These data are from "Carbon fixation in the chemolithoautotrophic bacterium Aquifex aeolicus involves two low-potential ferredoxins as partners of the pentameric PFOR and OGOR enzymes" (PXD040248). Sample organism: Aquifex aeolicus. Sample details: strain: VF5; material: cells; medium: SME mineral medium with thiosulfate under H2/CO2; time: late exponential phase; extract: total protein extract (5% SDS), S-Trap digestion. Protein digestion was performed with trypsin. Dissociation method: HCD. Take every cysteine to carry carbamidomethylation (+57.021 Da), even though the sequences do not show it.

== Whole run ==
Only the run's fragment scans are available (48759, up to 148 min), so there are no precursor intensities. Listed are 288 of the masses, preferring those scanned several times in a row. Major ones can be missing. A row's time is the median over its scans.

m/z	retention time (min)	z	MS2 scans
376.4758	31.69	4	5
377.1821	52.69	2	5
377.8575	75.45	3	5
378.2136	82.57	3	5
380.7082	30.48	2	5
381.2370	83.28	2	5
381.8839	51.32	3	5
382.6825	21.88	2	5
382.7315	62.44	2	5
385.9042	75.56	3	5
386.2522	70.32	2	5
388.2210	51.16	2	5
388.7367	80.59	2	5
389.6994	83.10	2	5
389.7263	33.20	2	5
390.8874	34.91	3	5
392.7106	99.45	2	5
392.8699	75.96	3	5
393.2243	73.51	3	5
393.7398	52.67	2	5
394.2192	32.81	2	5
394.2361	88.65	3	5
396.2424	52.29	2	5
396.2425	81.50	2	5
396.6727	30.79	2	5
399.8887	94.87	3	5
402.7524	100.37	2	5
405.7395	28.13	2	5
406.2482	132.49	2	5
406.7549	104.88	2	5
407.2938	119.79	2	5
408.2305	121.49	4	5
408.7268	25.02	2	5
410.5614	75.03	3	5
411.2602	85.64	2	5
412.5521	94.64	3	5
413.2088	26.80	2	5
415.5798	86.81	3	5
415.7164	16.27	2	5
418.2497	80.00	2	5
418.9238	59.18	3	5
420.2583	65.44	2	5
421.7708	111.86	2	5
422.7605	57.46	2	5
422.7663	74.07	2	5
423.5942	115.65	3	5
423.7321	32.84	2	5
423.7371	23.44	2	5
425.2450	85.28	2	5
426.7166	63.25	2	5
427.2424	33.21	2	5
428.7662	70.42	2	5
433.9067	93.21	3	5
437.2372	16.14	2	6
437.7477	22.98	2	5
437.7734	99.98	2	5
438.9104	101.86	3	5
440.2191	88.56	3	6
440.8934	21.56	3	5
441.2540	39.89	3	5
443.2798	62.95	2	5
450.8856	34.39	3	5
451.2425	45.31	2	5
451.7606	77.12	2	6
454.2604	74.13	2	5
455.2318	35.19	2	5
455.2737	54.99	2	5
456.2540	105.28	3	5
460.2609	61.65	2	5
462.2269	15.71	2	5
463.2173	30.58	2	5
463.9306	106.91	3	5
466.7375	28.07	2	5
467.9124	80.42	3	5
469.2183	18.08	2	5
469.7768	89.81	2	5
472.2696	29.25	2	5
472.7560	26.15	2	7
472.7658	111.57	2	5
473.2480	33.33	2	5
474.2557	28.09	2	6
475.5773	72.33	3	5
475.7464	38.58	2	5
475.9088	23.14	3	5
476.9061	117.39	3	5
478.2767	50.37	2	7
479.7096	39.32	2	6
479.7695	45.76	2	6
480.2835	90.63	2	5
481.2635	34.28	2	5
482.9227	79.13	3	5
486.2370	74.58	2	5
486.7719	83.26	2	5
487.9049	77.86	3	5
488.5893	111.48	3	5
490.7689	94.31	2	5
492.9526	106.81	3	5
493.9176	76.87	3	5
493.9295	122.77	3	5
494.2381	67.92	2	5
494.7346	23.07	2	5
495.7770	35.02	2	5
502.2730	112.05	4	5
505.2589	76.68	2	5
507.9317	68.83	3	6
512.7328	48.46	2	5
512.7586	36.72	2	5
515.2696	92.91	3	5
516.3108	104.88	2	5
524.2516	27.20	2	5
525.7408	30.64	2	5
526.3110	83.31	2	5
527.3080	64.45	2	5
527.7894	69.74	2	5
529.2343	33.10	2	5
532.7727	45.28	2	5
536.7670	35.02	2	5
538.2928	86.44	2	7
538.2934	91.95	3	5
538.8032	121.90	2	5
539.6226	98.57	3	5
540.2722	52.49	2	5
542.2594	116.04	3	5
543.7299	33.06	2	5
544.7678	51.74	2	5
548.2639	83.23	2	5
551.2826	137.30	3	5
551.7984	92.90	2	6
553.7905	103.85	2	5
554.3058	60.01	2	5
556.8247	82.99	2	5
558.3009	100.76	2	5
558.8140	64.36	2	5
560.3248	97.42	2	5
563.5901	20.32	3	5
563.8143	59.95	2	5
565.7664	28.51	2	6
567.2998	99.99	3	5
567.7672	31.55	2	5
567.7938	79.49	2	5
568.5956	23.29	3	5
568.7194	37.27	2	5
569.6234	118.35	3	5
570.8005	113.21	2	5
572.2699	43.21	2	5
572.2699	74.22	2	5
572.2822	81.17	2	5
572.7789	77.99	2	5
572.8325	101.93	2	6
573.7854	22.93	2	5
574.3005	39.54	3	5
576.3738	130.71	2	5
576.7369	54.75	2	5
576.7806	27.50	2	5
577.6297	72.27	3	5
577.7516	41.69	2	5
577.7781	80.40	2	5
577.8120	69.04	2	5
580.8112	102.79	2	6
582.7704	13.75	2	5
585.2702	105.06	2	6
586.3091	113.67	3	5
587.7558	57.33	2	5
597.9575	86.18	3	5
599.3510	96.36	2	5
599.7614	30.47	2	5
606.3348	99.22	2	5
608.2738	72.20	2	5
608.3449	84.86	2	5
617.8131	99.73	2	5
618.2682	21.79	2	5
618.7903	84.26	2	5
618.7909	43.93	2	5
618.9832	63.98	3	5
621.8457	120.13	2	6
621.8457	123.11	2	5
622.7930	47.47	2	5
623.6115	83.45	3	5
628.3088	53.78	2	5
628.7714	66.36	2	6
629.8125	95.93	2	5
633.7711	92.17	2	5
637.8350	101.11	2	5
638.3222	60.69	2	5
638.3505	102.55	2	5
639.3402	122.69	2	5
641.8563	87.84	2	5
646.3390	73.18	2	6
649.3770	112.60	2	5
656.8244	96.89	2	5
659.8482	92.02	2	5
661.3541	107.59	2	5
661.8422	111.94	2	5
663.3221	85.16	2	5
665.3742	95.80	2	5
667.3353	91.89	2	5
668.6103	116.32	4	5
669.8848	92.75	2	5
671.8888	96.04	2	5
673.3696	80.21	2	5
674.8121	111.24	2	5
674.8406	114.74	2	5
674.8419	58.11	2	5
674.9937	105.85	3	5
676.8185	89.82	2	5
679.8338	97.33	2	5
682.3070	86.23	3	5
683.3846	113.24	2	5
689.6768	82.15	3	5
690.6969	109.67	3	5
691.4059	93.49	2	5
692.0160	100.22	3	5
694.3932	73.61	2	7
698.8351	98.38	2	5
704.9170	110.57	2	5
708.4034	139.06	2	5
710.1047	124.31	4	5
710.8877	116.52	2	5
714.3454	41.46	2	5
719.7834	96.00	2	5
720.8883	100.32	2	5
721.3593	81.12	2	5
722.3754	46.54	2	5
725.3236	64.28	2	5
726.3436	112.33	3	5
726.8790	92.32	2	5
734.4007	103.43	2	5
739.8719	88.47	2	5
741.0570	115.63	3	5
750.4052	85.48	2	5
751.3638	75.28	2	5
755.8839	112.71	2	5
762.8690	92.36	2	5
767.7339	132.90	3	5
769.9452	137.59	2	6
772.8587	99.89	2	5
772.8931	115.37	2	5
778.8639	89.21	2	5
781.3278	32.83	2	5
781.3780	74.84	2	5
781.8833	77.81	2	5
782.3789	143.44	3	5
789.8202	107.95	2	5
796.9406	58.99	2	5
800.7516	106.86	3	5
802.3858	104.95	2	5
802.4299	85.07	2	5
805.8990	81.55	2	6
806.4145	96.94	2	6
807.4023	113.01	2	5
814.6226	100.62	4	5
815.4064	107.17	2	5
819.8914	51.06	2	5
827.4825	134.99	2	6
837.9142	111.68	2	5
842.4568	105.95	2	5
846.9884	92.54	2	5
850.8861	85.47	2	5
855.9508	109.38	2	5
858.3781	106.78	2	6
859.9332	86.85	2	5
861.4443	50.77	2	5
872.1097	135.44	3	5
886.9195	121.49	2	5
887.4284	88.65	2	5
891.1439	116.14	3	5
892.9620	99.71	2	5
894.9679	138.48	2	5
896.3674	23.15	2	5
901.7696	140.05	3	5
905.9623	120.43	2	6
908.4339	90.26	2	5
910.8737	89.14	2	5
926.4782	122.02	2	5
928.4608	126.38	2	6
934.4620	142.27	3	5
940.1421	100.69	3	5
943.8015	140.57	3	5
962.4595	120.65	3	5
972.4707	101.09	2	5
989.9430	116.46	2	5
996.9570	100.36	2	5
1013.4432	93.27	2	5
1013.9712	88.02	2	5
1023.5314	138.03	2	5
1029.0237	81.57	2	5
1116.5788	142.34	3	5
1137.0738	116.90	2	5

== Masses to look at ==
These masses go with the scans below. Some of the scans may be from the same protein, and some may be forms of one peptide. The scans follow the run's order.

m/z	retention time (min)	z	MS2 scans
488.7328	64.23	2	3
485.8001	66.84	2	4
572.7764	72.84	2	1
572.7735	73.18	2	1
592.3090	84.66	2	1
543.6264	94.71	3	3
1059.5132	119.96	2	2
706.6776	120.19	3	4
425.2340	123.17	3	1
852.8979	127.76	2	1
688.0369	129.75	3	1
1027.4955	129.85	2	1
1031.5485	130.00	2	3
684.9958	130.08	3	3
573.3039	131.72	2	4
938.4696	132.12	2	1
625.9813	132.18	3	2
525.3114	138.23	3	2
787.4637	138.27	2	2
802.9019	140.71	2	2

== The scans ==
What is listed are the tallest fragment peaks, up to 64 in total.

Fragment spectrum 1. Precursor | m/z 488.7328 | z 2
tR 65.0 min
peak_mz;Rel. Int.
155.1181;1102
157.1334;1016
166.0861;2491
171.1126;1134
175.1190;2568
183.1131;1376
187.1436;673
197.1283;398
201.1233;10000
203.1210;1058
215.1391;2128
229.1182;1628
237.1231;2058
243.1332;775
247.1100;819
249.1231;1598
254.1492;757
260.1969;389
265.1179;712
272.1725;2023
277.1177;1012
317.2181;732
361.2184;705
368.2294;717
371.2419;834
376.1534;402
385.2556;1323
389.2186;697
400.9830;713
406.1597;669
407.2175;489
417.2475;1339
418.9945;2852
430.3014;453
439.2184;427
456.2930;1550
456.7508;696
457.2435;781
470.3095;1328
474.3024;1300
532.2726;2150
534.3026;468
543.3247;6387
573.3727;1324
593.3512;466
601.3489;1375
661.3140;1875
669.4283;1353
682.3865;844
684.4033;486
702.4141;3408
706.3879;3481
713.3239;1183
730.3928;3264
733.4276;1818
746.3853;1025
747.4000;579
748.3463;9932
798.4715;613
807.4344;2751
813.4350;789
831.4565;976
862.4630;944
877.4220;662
Fragment assignments:
175.12	y1
417.25	y3
532.27	y4
661.31	y5
748.35	y6
229.12	b2
201.12	a2
Top candidate: DLSEDLER
Estimated confidence: 0.99
Next best: n/a
Likely interfering peptide: GLTYSAPLR/2 at m/z 489.27, with b2 171.11, y3 385.26, y4 456.29, y5 543.32, y6 706.39, y7 807.43

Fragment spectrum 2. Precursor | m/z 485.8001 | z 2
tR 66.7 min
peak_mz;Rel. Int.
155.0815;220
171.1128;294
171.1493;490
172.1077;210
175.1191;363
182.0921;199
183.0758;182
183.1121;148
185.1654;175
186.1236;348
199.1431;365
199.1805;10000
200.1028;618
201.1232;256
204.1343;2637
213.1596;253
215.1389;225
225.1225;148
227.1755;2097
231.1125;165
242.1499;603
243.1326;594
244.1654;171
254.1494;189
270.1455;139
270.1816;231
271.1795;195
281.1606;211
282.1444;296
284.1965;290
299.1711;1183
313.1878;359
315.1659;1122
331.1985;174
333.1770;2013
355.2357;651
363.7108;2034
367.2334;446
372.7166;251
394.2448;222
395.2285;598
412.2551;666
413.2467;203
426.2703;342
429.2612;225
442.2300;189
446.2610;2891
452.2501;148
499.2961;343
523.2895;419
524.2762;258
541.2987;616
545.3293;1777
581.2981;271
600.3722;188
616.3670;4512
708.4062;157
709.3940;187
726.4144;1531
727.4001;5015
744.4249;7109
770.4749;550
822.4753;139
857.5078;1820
Fragment assignments:
204.13	y2
333.18	y3
446.26	y4
545.33	y5
616.37	y6
744.42	y7
372.72	y7 2+
857.51	y8
429.26	y8 2+
227.18	b2
355.24	b3
426.27	b4
186.12	y2-H2O
315.17	y3-H2O
726.41	y7-H2O
727.40	y7-NH3
363.71	y7-H2O 2+
199.18	a2
171.11	internal AV
172.11	internal QA-CO
185.17	internal VL-CO
200.10	internal QA
213.16	internal VL
215.14	internal LE-CO
225.12	internal LE-H2O
242.15	internal IQ
243.13	internal LE
284.20	internal AVL
299.17	internal QAV
313.19	internal IQA
412.26	internal IQAV
Top candidate: IIQAVLEGK
Estimated confidence: 0.99
Next best: n/a

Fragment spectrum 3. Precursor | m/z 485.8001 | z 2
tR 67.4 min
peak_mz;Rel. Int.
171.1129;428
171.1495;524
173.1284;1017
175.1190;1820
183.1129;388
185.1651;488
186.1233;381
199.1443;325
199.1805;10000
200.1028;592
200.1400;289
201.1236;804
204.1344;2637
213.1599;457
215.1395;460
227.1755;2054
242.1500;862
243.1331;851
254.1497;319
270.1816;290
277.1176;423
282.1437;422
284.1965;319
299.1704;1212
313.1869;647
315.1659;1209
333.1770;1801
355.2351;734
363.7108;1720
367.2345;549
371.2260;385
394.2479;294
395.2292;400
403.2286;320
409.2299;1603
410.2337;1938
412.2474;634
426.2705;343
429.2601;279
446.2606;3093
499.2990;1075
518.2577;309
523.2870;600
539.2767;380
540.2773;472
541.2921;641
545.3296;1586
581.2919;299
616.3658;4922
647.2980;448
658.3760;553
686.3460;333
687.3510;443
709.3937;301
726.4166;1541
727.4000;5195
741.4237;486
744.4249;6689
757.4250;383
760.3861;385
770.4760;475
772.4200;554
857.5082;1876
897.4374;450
The same precursor as scan 2. Shared peaks include that scan's y2, y3, y4, y5, y6, y7, y8 and y8 2+.
Fragment assignments:
204.13	y2
333.18	y3
446.26	y4
545.33	y5
616.37	y6
744.42	y7
857.51	y8
429.26	y8 2+
227.18	b2
355.24	b3
426.27	b4
186.12	y2-H2O
315.17	y3-H2O
726.42	y7-H2O
727.40	y7-NH3
363.71	y7-H2O 2+
199.18	a2
171.11	internal AV
185.17	internal VL-CO
200.10	internal QA
213.16	internal VL
215.14	internal LE-CO
242.15	internal IQ
243.13	internal LE
284.20	internal AVL
299.17	internal QAV
313.19	internal IQA
Top candidate: IIQAVLEGK
Estimated confidence: 0.99
Next best: n/a

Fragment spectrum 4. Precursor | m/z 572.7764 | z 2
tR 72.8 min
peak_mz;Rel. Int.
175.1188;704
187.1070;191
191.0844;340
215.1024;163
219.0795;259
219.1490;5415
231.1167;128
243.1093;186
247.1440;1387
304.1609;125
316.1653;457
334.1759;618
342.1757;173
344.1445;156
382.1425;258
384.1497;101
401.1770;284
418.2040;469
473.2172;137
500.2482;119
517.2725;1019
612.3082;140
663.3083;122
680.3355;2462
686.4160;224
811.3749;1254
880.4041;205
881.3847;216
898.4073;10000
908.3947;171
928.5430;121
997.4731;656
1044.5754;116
Fragment assignments:
175.12	y1
304.16	y2
418.20	y3
517.27	y4
680.34	y5
811.37	y6
898.41	y7
997.47	y8
247.14	b2
334.18	b3
401.18	y3-NH3
500.25	y4-NH3
663.31	y5-NH3
880.40	y7-H2O
881.38	y7-NH3
316.17	b3-H2O
219.15	a2
187.11	internal VS
191.08	internal SM-CO
219.08	internal SM
382.14	internal SMY
Top candidate: FVSMYVNER
Estimated confidence: 0.99
Next best: n/a

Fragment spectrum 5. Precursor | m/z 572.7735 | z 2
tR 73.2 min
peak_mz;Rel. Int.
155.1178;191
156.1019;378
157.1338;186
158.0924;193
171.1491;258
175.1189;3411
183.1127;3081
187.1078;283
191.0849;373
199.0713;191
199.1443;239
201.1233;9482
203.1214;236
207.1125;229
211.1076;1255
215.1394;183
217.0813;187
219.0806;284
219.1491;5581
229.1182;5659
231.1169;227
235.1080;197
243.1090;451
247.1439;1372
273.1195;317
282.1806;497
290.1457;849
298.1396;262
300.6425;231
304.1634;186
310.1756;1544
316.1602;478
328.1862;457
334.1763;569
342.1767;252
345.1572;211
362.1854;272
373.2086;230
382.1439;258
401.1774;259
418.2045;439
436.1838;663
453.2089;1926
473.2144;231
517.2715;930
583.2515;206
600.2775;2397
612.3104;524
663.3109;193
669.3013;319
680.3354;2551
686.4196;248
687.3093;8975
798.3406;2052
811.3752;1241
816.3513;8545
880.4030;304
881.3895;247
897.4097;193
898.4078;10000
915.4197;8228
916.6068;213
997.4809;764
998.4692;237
Same precursor as scan 4 and at about the same time. The peaks in common include scan 4's y1, y2, y3, y4, y5, y6, y7 and y8.
Fragment assignments:
175.12	y1
304.16	y2
418.20	y3
517.27	y4
680.34	y5
811.38	y6
898.41	y7
997.48	y8
247.14	b2
334.18	b3
158.09	y1-NH3
401.18	y3-NH3
663.31	y5-NH3
880.40	y7-H2O
881.39	y7-NH3
219.15	a2
382.14	internal SMY
Top candidate: FVSMYVNER
Estimated confidence: 0.90
Next best: n/a
Likely interfering peptide: EVVESFYDR/2 at m/z 572.27, with b2 229.12, y2 290.15, b3 328.19, y3 453.21, y4 600.28, y5 687.31, y6 816.35, y7 915.42

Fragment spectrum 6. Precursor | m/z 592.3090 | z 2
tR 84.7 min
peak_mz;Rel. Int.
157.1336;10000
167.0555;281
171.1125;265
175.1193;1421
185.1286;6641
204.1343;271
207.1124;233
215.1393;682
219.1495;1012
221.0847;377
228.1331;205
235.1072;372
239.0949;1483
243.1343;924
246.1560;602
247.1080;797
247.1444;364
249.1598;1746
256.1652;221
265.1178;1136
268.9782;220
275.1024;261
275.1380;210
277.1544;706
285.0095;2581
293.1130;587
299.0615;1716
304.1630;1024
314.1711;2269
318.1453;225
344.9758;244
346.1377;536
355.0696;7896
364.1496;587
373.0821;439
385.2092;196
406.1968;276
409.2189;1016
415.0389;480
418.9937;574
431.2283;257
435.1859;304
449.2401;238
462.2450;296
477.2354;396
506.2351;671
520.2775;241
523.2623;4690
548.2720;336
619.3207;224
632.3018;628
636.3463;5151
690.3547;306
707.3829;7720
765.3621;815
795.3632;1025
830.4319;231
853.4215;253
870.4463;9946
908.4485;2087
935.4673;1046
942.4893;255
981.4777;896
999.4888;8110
Fragment assignments:
175.12	y1
246.16	y2
409.22	y3
523.26	y4
636.35	y5
707.38	y6
870.45	y7
999.49	y8
185.13	b2
314.17	b3
477.24	b4
548.27	b5
506.24	y4-NH3
619.32	y5-NH3
690.35	y6-NH3
853.42	y7-NH3
981.48	y8-H2O
157.13	a2
449.24	a4
520.28	a5
207.11	internal YA-CO
215.14	internal LE-CO
228.13	internal IN
235.11	internal YA
243.13	internal LE
265.12	internal EY-CO
275.10	internal EY-H2O
293.11	internal EY
346.14	internal EYA-H2O
364.15	internal EYA
406.20	internal LEY
Top candidate: ALEYAINYAR
Estimated confidence: 0.99
Next best: n/a

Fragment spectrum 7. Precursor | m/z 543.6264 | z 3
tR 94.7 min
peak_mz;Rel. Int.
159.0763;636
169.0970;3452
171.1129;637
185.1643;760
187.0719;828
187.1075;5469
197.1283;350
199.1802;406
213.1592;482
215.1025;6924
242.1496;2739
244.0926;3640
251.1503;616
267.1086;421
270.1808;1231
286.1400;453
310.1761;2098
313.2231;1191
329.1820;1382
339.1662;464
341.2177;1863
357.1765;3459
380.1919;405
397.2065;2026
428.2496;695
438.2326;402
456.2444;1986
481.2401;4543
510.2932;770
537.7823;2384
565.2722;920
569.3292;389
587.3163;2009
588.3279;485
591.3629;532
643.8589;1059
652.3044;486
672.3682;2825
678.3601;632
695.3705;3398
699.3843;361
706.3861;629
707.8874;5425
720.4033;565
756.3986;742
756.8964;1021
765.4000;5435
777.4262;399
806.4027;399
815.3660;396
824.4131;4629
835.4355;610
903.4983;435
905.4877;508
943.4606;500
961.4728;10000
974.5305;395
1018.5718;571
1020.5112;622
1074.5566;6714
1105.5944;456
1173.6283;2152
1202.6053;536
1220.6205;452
Fragment assignments:
310.18	y2
397.21	y3
510.29	y4
695.37	y6
824.41	y7
961.47	y8
481.24	y8 2+
1074.56	y9
537.78	y9 2+
1173.63	y10
587.32	y10 2+
643.86	y11 2+
672.37	y12 2+
707.89	y13 2+
765.40	y14 2+
215.10	b2
286.14	b3
456.24	b5
806.40	y7-H2O
943.46	y8-H2O
756.40	y14-H2O 2+
438.23	b5-H2O
187.11	a2
428.25	a5
159.08	internal DA-CO
171.11	internal GL
185.16	internal LV-CO
187.07	internal DA
213.16	internal LV
242.15	internal QL
244.09	internal DAG
251.15	internal IH
267.11	internal HE
270.18	internal GLV
329.18	internal QLS
341.22	internal AGLV
357.18	internal DAGL
380.19	internal IHE
756.90	y14-H2O 2+ isotope
Top candidate: VDAGLVIHEGQLSYK
Estimated confidence: 0.99
Next best: n/a

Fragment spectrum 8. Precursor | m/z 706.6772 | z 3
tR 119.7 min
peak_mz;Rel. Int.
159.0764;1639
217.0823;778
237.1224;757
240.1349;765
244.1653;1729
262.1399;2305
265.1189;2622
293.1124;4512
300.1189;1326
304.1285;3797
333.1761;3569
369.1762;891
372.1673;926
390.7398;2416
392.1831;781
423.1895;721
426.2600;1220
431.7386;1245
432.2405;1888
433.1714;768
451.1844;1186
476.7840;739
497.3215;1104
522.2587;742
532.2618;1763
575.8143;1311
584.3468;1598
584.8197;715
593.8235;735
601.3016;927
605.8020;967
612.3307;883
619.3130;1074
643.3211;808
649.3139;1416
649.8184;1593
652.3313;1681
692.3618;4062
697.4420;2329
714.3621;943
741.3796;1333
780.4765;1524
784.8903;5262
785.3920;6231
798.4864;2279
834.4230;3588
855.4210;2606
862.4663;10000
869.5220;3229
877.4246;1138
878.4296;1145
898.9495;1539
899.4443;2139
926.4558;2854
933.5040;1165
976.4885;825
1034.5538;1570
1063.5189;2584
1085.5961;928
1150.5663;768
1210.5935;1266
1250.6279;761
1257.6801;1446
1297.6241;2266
Fragment assignments:
262.14	y2
333.18	y3
432.24	y4
692.36	y6
855.42	y7
926.46	y8
1063.52	y9
532.26	y9 2+
1210.59	y10
605.80	y10 2+
1297.62	y11
649.31	y11 2+
741.38	y13 2+
784.89	y14 2+
834.42	y15 2+
898.95	y16 2+
159.08	b2
451.18	b4
304.13	b3-H2O
433.17	b4-H2O
423.19	a4
372.17	internal SFH
392.18	internal YEV
649.82	y11 2+ isotope
785.39	y14 2+ isotope
899.44	y16 2+ isotope
Top candidate: GTYEVSAISFHAYPYVADK
Estimated confidence: 0.99
Next best: n/a
Likely interfering peptide: RGGILSLTATDTAPLSGTYPK/3 at m/z 707.05, with y2 244.17, b5 497.32, y6 652.33, b8 798.49, y8 862.47, b9 869.52, y9 933.50, y10 1034.55, b11 1085.60, y12 1250.63, b13 1257.68

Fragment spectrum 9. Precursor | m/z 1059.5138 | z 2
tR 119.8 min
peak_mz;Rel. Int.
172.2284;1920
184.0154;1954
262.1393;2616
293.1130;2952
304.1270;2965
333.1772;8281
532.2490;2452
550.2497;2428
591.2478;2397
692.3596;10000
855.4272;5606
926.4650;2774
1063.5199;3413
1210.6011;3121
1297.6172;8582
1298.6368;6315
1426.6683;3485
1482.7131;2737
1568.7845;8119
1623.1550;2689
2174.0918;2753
The same neutral mass as scan 8, at another charge and at about the same time. Shared peaks include scan 8's y2, y3, y6, y7, y8, y9, y10 and y11.
Fragment assignments:
262.14	y2
333.18	y3
692.36	y6
855.43	y7
926.47	y8
1063.52	y9
1210.60	y10
1297.62	y11
1568.78	y14
550.25	b5
1426.67	b13
304.13	b3-H2O
532.25	b5-H2O
293.11	internal YE
Top candidate: GTYEVSAISFHAYPYVADK
Estimated confidence: 0.99
Next best: n/a

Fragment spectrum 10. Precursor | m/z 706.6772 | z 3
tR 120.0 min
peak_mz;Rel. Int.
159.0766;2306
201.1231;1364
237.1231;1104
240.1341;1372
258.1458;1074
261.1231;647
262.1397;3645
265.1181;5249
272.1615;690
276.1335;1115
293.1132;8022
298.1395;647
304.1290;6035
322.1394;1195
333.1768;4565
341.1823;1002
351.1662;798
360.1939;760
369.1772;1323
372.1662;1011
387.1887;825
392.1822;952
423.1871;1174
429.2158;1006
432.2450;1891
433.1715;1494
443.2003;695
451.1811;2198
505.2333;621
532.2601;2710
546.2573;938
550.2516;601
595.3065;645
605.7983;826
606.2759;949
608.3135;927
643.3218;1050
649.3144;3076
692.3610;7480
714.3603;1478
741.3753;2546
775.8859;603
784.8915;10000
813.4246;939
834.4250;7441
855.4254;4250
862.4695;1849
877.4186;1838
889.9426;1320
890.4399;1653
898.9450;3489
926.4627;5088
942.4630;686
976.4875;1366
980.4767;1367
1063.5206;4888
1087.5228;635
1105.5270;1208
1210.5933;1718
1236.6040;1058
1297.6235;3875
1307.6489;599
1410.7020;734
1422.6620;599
Same precursor as scan 8 and at about the same time. Shared peaks include scan 8's y10, y10 2+, y11, y11 2+, y13 2+, y14 2+, y15 2+ and y16 2+.
Fragment assignments:
262.14	y2
333.18	y3
432.25	y4
595.31	y5
692.36	y6
855.43	y7
926.46	y8
1063.52	y9
532.26	y9 2+
1210.59	y10
605.80	y10 2+
1297.62	y11
649.31	y11 2+
1410.70	y12
741.38	y13 2+
784.89	y14 2+
834.43	y15 2+
898.95	y16 2+
980.48	y17 2+
159.08	b2
322.14	b3
451.18	b4
550.25	b5
775.89	y14-H2O 2+
889.94	y16-H2O 2+
304.13	b3-H2O
433.17	b4-H2O
423.19	a4
201.12	internal IS
237.12	internal TY-CO
240.13	internal VSA-H2O
258.15	internal VSA
261.12	internal YP
265.12	internal TY
272.16	internal SAI
293.11	internal YE
360.19	internal PYV
372.17	internal SFH
387.19	internal EVSA
392.18	internal YEV
443.20	internal SFHA
546.26	internal PYVAD
890.44	y16-H2O 2+ isotope
Top candidate: GTYEVSAISFHAYPYVADK
Estimated confidence: 0.99
Next best: n/a

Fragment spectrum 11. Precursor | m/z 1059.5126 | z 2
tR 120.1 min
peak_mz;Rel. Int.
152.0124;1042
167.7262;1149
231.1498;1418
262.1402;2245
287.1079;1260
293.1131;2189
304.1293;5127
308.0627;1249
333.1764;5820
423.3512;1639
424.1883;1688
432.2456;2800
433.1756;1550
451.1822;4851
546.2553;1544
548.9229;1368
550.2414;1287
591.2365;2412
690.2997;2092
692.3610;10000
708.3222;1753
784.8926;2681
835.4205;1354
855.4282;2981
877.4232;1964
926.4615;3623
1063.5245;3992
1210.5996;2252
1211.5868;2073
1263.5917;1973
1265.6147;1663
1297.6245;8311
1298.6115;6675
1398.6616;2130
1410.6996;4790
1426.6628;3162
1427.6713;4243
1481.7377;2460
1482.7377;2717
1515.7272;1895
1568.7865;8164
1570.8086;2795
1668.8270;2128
The same neutral mass as scan 8, at another charge and at about the same time. Shared peaks include that scan's y4, y6, y7, y8, y9, y10, y11 and y14 2+.
Fragment assignments:
262.14	y2
333.18	y3
432.25	y4
692.36	y6
855.43	y7
926.46	y8
1063.52	y9
1210.60	y10
1297.62	y11
1410.70	y12
1481.74	y13
1568.79	y14
784.89	y14 2+
451.18	b4
550.24	b5
708.32	b7
1263.59	b12
1426.66	b13
304.13	b3-H2O
433.18	b4-H2O
690.30	b7-H2O
1398.66	a13
293.11	internal YE
424.19	internal YPY
546.26	internal PYVAD
1427.67	b13 isotope
1482.74	y13 isotope
Top candidate: GTYEVSAISFHAYPYVADK
Estimated confidence: 0.99
Next best: n/a

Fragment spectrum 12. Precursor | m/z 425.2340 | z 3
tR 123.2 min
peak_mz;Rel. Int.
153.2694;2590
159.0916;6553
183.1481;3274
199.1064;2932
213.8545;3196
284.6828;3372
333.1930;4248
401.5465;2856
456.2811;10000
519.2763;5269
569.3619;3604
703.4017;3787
Fragment assignments:
333.19	y2
519.28	y3
456.28	b4
569.36	b5
159.09	immonium W
Top candidate: KIVDLGEWWK
Estimated confidence: 0.70
Next best: something unlisted (prob. 0.30)

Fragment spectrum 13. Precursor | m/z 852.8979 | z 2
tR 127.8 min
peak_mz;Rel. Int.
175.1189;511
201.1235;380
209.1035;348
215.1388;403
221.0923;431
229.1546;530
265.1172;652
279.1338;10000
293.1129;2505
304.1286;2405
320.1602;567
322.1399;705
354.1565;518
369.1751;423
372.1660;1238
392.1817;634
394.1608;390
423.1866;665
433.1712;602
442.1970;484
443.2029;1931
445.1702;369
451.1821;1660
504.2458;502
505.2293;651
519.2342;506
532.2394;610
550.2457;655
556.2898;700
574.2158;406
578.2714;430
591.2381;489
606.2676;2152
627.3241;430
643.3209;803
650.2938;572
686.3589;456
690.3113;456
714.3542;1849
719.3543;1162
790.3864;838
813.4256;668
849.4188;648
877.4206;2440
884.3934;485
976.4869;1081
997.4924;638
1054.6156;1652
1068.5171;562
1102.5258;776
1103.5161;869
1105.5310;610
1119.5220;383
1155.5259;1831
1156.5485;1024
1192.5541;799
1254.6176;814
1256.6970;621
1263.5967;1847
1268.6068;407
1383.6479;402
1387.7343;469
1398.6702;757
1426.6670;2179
Against scan 8, the neutral mass is about 413.23 Da lighter. The peaks in common include that scan's b4. Moved by the same mass, divided by the ion's charge: scan 8's y6 to 279.13 (y2 here), y7 to 442.20 (y3 here), y9 to 650.29 (y5 here), y11 to 884.39 (y7 here), y14 2+ to 578.27 (y10 2+ here).
Fragment assignments:
279.13	y2
442.20	y3
650.29	y5
884.39	y7
997.49	y8
1068.52	y9
578.27	y10 2+
1254.62	y11
1383.65	y12
322.14	b3
451.18	b4
550.25	b5
1192.55	b11
1263.60	b12
1426.67	b13
304.13	b3-H2O
433.17	b4-H2O
532.24	b5-H2O
690.31	b7-H2O
423.19	a4
1398.67	a13
201.12	internal IS
209.10	internal HA
265.12	internal TY
293.11	internal YE
354.16	internal SFH-H2O
372.17	internal SFH
392.18	internal YEV
394.16	internal TYE
443.20	internal SFHA
519.23	internal FHAY
Top candidate: GTYEVSAISFHAYPY
Estimated confidence: 0.98
Next best: n/a

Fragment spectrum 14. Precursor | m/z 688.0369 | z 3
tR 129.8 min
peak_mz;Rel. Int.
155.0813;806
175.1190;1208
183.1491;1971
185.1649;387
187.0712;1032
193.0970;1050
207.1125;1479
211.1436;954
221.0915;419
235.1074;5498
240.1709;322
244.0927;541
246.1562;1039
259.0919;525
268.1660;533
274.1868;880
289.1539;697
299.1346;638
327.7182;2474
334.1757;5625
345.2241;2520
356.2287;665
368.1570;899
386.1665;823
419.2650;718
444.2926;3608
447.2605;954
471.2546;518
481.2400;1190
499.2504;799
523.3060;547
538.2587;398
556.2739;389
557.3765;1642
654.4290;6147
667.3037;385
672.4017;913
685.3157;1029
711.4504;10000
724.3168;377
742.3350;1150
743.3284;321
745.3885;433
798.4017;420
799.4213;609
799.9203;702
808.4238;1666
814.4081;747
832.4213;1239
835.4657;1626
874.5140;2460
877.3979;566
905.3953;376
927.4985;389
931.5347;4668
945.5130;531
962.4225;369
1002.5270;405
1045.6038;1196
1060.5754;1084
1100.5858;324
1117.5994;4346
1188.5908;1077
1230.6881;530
Fragment assignments:
175.12	y1
246.16	y2
345.22	y3
444.29	y4
557.38	y5
654.43	y6
327.72	y6 2+
711.45	y7
356.23	y7 2+
874.51	y8
931.53	y9
1060.58	y10
1117.60	y11
1230.69	y12
808.42	y17 2+
235.11	b2
334.18	b3
447.26	b4
745.39	b8
832.42	b9
1002.53	b11
1188.59	b13
799.42	y17-H2O 2+
814.41	b9-H2O
927.50	b10-H2O
207.11	a2
419.27	a4
155.08	internal GP
183.15	internal LP-CO
187.07	internal GE
193.10	internal GY-CO
211.14	internal LP
221.09	internal GY
244.09	internal GEG
268.17	internal GPI
299.13	internal PSGG
386.17	internal PSGGS
499.25	internal PSGGSI
799.92	y17-H2O 2+ isotope
Top candidate: YAVLPSGGSIGEGYGPIVVAR
Estimated confidence: 0.99
Next best: n/a

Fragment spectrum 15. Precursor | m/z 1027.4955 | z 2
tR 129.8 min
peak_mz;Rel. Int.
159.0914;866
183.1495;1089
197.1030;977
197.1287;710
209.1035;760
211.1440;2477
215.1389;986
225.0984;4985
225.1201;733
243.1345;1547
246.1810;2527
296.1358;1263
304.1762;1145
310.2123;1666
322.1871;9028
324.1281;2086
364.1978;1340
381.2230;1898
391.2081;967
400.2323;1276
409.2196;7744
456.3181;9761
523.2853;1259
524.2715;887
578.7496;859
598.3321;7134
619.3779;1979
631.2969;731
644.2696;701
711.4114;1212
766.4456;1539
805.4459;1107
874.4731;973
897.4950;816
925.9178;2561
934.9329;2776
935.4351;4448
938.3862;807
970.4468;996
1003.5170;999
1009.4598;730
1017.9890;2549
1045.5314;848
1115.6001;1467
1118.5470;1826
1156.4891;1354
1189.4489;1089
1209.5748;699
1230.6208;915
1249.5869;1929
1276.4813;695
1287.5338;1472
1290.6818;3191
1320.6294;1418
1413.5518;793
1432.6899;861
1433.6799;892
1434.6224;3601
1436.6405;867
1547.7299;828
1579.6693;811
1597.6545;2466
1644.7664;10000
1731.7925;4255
Fragment assignments:
246.18	y2
456.32	y4
619.38	y5
766.45	y6
897.50	y7
1115.60	y9
1230.62	y10
1432.69	y12
1547.73	y13
1644.77	y14
1731.79	y15
934.93	y16 2+
970.45	y17 2+
322.19	b3
409.22	b4
938.39	b9
1156.49	b11
578.75	b11 2+
1287.53	b12
644.27	b12 2+
1597.65	b14
925.92	y16-H2O 2+
304.18	b3-H2O
391.21	b4-H2O
1579.67	b14-H2O
381.22	a4
1017.99	parent-H2O 2+
183.15	internal PL-CO
197.10	internal HS-CO
209.10	internal AH
211.14	internal PL
225.10	internal HS
296.14	internal AHS
310.21	internal PLV
935.44	y16 2+ isotope
Top candidate: IAHSPDSDDAFMFYPLVK isolated at M+1
Estimated confidence: 0.99
Next best: n/a

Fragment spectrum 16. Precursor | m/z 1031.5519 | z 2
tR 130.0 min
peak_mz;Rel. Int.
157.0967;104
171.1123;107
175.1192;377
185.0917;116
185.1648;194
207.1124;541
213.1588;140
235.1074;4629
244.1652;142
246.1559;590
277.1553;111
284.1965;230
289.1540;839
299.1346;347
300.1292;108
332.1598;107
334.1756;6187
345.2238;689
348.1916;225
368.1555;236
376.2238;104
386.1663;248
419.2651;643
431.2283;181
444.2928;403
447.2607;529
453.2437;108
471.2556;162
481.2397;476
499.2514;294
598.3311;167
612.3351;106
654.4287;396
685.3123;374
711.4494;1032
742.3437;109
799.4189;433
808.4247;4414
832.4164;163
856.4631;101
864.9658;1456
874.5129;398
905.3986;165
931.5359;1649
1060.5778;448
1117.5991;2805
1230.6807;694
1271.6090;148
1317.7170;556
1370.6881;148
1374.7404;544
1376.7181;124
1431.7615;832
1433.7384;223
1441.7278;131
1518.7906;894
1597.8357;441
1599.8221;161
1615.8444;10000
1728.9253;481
The same neutral mass as scan 14, in a different charge state and at about the same time. The peaks in common include scan 14's y6, y7, y8, y9, y10, y11, y12 and y17 2+.
Fragment assignments:
175.12	y1
246.16	y2
345.22	y3
444.29	y4
654.43	y6
711.45	y7
874.51	y8
931.54	y9
1060.58	y10
1117.60	y11
1230.68	y12
1317.72	y13
1374.74	y14
1431.76	y15
1518.79	y16
1615.84	y17
808.42	y17 2+
1728.93	y18
864.97	y18 2+
235.11	b2
334.18	b3
447.26	b4
832.42	b9
1597.84	y17-H2O
799.42	y17-H2O 2+
207.11	a2
419.27	a4
157.10	internal PS-CO
171.11	internal AV
185.09	internal PS
185.16	internal VL-CO
213.16	internal VL
284.20	internal AVL
299.13	internal PSGG
386.17	internal PSGGS
431.23	internal YGPI
499.25	internal PSGGSI
Top candidate: YAVLPSGGSIGEGYGPIVVAR
Estimated confidence: 0.99
Next best: n/a

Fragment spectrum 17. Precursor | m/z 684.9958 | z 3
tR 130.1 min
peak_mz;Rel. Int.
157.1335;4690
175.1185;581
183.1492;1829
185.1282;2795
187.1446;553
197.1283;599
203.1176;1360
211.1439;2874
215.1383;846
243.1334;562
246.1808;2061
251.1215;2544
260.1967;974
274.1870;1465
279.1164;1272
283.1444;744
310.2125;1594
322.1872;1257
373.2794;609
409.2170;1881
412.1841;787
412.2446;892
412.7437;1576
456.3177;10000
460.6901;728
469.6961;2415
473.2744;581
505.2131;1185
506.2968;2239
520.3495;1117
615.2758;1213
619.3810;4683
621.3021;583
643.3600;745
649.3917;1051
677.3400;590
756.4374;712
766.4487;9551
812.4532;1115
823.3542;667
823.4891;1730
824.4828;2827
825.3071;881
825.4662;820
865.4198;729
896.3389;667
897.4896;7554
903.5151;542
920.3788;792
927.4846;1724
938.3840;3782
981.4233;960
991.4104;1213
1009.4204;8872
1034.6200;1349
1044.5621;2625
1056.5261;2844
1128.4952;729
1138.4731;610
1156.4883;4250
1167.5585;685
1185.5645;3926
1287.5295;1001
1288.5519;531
Fragment assignments:
246.18	y2
456.32	y4
619.38	y5
766.45	y6
897.49	y7
1044.56	y8
185.13	b2
322.19	b3
409.22	b4
621.30	b6
823.35	b8
412.18	b8 2+
938.38	b9
469.70	b9 2+
1009.42	b10
505.21	b10 2+
1156.49	b11
1287.53	b12
920.38	b9-H2O
460.69	b9-H2O 2+
991.41	b10-H2O
1138.47	b11-H2O
157.13	a2
981.42	a10
1128.50	a11
183.15	internal PL-CO
211.14	internal PL
251.12	internal FM-CO
279.12	internal FM
310.21	internal PLV
473.27	internal YPLV
Top candidate: IAHSPDSDDAFMFYPLVK
Estimated confidence: 0.99
Next best: n/a
Likely interfering peptide: ALEEDYEFLLK/2 at m/z 685.35, with y2 260.20, y3 373.28, y4 520.35, y5 649.39, y6 812.45, y7 927.48, y8 1056.53, y9 1185.56

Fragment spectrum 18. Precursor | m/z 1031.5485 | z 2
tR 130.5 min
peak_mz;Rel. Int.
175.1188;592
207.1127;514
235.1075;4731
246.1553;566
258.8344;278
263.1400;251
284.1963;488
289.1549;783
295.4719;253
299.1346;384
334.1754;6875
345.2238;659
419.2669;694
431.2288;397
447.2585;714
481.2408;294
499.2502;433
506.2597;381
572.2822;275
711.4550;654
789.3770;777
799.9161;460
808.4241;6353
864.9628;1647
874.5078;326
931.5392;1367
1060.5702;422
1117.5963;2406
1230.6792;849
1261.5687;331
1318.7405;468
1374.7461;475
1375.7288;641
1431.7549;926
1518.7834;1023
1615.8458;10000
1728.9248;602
The same neutral mass as scan 14, at another charge. The peaks in common include that scan's y3, y7, y8, y9, y10, y11, y12 and y17 2+.
Fragment assignments:
175.12	y1
246.16	y2
345.22	y3
711.46	y7
874.51	y8
931.54	y9
1060.57	y10
1117.60	y11
1230.68	y12
1374.75	y14
1431.75	y15
1518.78	y16
1615.85	y17
808.42	y17 2+
1728.92	y18
864.96	y18 2+
235.11	b2
334.18	b3
447.26	b4
799.92	y17-NH3 2+
207.11	a2
419.27	a4
284.20	internal AVL
299.13	internal PSGG
431.23	internal YGPI
499.25	internal PSGGSI
Top candidate: YAVLPSGGSIGEGYGPIVVAR
Estimated confidence: 0.99
Next best: n/a

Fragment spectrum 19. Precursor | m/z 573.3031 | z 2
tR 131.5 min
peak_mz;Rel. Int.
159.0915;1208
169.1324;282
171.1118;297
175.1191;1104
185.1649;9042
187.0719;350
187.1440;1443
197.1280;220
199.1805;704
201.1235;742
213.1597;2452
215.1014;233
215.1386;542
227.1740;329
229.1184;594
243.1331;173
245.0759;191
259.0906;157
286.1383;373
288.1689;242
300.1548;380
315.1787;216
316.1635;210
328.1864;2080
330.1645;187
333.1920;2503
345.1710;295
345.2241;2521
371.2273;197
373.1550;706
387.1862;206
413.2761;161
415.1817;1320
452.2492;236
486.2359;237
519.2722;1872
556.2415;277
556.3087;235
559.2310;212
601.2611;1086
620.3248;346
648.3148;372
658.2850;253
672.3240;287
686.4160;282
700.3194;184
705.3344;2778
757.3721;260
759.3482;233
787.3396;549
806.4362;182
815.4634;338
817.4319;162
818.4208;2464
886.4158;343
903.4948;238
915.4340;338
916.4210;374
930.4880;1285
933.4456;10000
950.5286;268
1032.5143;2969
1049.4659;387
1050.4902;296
Fragment assignments:
333.19	y2
519.27	y3
648.31	y4
705.33	y5
818.42	y6
933.45	y7
1032.51	y8
213.16	b2
328.19	b3
315.18	y2-H2O
316.16	y2-NH3
915.43	y7-H2O
916.42	y7-NH3
185.16	a2
171.11	internal LG
187.07	internal GE
201.12	internal DL-CO
215.10	internal VD
229.12	internal DL
286.14	internal DLG
300.15	internal LGE
415.18	internal DLGE
486.24	internal LGEW
559.23	internal GEWW
159.09	immonium W
Top candidate: IVDLGEWWK
Estimated confidence: 0.99
Next best: n/a

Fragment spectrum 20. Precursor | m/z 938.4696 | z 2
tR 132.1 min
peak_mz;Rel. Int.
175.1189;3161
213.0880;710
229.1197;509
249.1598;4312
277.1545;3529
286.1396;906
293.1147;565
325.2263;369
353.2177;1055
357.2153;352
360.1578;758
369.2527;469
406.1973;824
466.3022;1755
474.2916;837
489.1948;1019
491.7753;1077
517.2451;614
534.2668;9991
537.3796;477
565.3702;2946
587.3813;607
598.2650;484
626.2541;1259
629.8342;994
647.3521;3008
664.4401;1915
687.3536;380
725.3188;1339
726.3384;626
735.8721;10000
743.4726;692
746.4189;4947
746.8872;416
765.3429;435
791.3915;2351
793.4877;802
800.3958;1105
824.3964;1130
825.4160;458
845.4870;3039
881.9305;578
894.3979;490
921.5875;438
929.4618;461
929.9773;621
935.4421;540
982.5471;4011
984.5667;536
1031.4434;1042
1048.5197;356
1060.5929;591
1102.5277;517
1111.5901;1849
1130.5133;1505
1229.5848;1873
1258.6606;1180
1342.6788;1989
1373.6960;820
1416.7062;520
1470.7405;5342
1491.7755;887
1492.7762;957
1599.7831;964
Fragment assignments:
175.12	y1
534.27	y4
647.35	y5
746.42	y6
845.49	y7
982.55	y8
491.78	y8 2+
1111.59	y9
1258.66	y10
629.83	y10 2+
1373.70	y11
687.35	y11 2+
1470.74	y12
735.87	y12 2+
1599.78	y13
800.40	y13 2+
881.93	y14 2+
277.15	b2
406.20	b3
765.34	b6
894.40	b7
1031.44	b8
1130.51	b9
1229.58	b10
1342.68	b11
517.25	y4-NH3
791.39	y13-H2O 2+
249.16	a2
1102.53	a9
929.46	parent-H2O 2+
213.09	internal PD
293.11	internal YE
360.16	internal PDF
489.19	internal EPDF
626.25	internal PDFEH
Top candidate: LYEPDFEHVVIPFDR
Estimated confidence: 0.99
Next best: n/a

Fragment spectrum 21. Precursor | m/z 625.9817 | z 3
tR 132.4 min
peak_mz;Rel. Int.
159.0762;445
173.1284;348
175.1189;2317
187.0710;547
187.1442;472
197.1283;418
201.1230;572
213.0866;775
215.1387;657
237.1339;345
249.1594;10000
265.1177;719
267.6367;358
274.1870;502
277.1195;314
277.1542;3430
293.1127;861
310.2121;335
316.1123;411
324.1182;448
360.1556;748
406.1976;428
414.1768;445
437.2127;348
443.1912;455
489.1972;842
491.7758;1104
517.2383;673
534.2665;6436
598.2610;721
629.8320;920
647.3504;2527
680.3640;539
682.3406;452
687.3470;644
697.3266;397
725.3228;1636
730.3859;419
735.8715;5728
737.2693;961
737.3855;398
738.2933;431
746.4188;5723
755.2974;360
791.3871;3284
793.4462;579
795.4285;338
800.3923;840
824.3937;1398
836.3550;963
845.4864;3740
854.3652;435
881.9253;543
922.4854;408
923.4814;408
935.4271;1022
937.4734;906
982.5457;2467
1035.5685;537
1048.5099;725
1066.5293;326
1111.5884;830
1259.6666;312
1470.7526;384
Same neutral mass as scan 20, in a different charge state and at about the same time. The peaks in common include scan 20's y8, y8 2+, y9, y10 2+, y11 2+, y12 2+, y13 2+ and y14 2+.
Fragment assignments:
175.12	y1
437.21	y3
534.27	y4
267.64	y4 2+
647.35	y5
746.42	y6
845.49	y7
982.55	y8
491.78	y8 2+
1111.59	y9
629.83	y10 2+
687.35	y11 2+
735.87	y12 2+
800.39	y13 2+
881.93	y14 2+
277.15	b2
406.20	b3
517.24	y4-NH3
791.39	y13-H2O 2+
249.16	a2
213.09	internal PD
237.13	internal HV
265.12	internal YE-CO
277.12	internal FE
293.11	internal YE
310.21	internal VIP
360.16	internal PDF
414.18	internal FEH
489.20	internal EPDF
725.32	internal PDFEHV
Top candidate: LYEPDFEHVVIPFDR
Estimated confidence: 0.99
Next best: n/a

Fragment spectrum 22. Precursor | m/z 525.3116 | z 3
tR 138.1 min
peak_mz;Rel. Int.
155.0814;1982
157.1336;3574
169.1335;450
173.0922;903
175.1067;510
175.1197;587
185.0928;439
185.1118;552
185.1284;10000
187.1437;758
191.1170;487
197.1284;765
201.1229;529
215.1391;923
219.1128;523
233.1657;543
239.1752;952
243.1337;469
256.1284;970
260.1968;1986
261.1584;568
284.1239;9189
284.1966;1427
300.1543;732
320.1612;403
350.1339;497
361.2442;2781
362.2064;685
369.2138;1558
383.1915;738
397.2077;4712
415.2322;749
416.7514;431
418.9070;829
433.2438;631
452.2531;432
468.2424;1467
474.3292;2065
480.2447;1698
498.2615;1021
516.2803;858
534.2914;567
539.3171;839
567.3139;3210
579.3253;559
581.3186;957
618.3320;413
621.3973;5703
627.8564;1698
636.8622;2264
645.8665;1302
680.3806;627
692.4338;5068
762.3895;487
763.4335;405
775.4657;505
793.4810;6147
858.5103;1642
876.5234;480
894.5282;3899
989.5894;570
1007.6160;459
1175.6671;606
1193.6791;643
Fragment assignments:
260.20	y2
361.24	y3
474.33	y4
621.40	y5
692.43	y6
793.48	y7
894.53	y8
1007.62	y9
1193.68	y11
645.87	y12 2+
185.13	b2
284.20	b3
567.31	b6
775.47	y7-H2O
876.52	y8-H2O
1175.67	y11-H2O
636.86	y12-H2O 2+
763.43	b8-H2O
157.13	a2
539.32	a6
155.08	internal PG
169.13	internal VP-CO
173.09	internal TA
187.14	internal LT-CO
191.12	internal AF-CO
197.13	internal VP
215.14	internal LT
219.11	internal AF
233.17	internal FL-CO
243.13	internal EL
261.16	internal FL
284.12	internal PGE
300.15	internal GEL
320.16	internal TAF
362.21	internal FLT
383.19	internal VPGE
397.21	internal PGEL
433.24	internal TAFL
Top candidate: IAVPGELTTAFLTLK
Estimated confidence: 0.99
Next best: n/a

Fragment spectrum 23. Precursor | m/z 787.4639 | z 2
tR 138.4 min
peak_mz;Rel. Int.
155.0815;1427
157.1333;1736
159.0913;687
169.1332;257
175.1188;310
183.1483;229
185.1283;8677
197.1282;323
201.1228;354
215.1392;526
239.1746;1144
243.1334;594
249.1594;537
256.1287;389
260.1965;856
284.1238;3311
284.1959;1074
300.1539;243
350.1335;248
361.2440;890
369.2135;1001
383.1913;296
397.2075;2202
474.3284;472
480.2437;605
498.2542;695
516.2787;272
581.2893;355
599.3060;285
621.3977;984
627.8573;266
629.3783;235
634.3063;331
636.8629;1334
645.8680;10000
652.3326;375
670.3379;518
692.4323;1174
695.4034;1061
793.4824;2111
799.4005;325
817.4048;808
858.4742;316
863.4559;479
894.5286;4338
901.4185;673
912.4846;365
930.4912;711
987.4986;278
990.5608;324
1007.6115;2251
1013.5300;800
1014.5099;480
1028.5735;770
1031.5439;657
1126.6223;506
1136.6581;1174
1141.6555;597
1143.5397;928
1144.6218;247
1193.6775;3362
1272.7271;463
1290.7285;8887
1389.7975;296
The same neutral mass as scan 22, in a different charge state and at about the same time. The peaks in common include that scan's y4, y5, y6, y7, y8, y9, y11 and y12 2+.
Fragment assignments:
260.20	y2
361.24	y3
474.33	y4
621.40	y5
692.43	y6
793.48	y7
894.53	y8
1007.61	y9
1136.66	y10
1193.68	y11
1290.73	y12
645.87	y12 2+
1389.80	y13
695.40	y13 2+
185.13	b2
284.20	b3
1272.73	y12-H2O
636.86	y12-H2O 2+
157.13	a2
155.08	internal PG
169.13	internal VP-CO
197.13	internal VP
215.14	internal LT
243.13	internal EL
284.12	internal PGE
300.15	internal GEL
383.19	internal VPGE
397.21	internal PGEL
498.25	internal PGELT
599.31	internal PGELTT
Top candidate: IAVPGELTTAFLTLK
Estimated confidence: 0.99
Next best: n/a

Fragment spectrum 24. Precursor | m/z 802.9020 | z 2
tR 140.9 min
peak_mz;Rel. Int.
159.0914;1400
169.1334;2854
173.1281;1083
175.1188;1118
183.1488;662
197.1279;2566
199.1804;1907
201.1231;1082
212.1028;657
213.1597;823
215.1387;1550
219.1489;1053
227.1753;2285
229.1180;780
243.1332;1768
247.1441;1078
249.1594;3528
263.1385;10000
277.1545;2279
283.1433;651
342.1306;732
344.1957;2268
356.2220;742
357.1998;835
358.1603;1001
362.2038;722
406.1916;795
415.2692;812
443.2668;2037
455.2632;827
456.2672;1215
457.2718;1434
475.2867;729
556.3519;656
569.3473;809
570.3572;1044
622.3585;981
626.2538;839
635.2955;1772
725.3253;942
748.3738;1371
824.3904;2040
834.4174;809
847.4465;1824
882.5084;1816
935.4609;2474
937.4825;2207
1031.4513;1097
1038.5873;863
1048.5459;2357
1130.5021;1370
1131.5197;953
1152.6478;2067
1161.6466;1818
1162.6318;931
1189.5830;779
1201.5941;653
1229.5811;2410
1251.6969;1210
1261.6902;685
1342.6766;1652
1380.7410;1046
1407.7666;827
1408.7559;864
Against scan 21, this peptide measures about 271.13 Da lighter. Recurring here: that scan's b2 and b3. Shifted by that mass: that scan's y4 to 263.14 (y2 here), y6 to 475.29 (y4 here).
Fragment assignments:
263.14	y2
475.29	y4
277.15	b2
406.19	b3
1031.45	b8
1130.50	b9
1229.58	b10
1342.68	b11
249.16	a2
1201.59	a10
342.13	internal EPD
626.25	internal PDFEH
725.33	internal PDFEHV
Top candidate: LYEPDFEHVVIPF
Estimated confidence: 0.99
Next best: n/a

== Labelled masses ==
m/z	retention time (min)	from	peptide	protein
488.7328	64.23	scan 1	DLSEDLER	mqnD
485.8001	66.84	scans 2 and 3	IIQAVLEGK	mqnD
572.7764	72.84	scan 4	FVSMYVNER	mqnD
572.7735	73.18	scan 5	FVSMYVNER	mqnD
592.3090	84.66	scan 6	ALEYAINYAR	mqnD
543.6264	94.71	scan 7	VDAGLVIHEGQLSYK	mqnD
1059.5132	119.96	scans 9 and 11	GTYEVSAISFHAYPYVADK	mqnD
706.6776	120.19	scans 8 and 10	GTYEVSAISFHAYPYVADK	mqnD
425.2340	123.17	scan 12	KIVDLGEWWK (uncertain)	mqnD, if the peptide is right
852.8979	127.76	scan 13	GTYEVSAISFHAYPY	mqnD
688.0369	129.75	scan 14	YAVLPSGGSIGEGYGPIVVAR	mqnD
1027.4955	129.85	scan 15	IAHSPDSDDAFMFYPLVK isolated at M+1	mqnD
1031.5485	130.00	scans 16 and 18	YAVLPSGGSIGEGYGPIVVAR	mqnD
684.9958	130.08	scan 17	IAHSPDSDDAFMFYPLVK	mqnD
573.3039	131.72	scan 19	IVDLGEWWK	mqnD
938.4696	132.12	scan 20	LYEPDFEHVVIPFDR	mqnD
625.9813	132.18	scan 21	LYEPDFEHVVIPFDR	mqnD
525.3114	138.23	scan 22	IAVPGELTTAFLTLK	mqnD
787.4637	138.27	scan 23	IAVPGELTTAFLTLK	mqnD
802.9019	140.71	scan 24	LYEPDFEHVVIPF	mqnD

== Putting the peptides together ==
- Scans 1, 2, 3, 4, 5, 6, 7, 8, 9, 10, 11, 13, 14, 15, 16, 17, 18, 19, 20, 21, 22, 23 and 24: 13 peptides of 1,4-dihydroxy-6-naphtoate synthase (mqnD, O66654). These scans cover residues 5-22, 49-88, 99-152, 159-167, 211-228 and 232-240 of its 279 residues. Scan 12 may belong here too.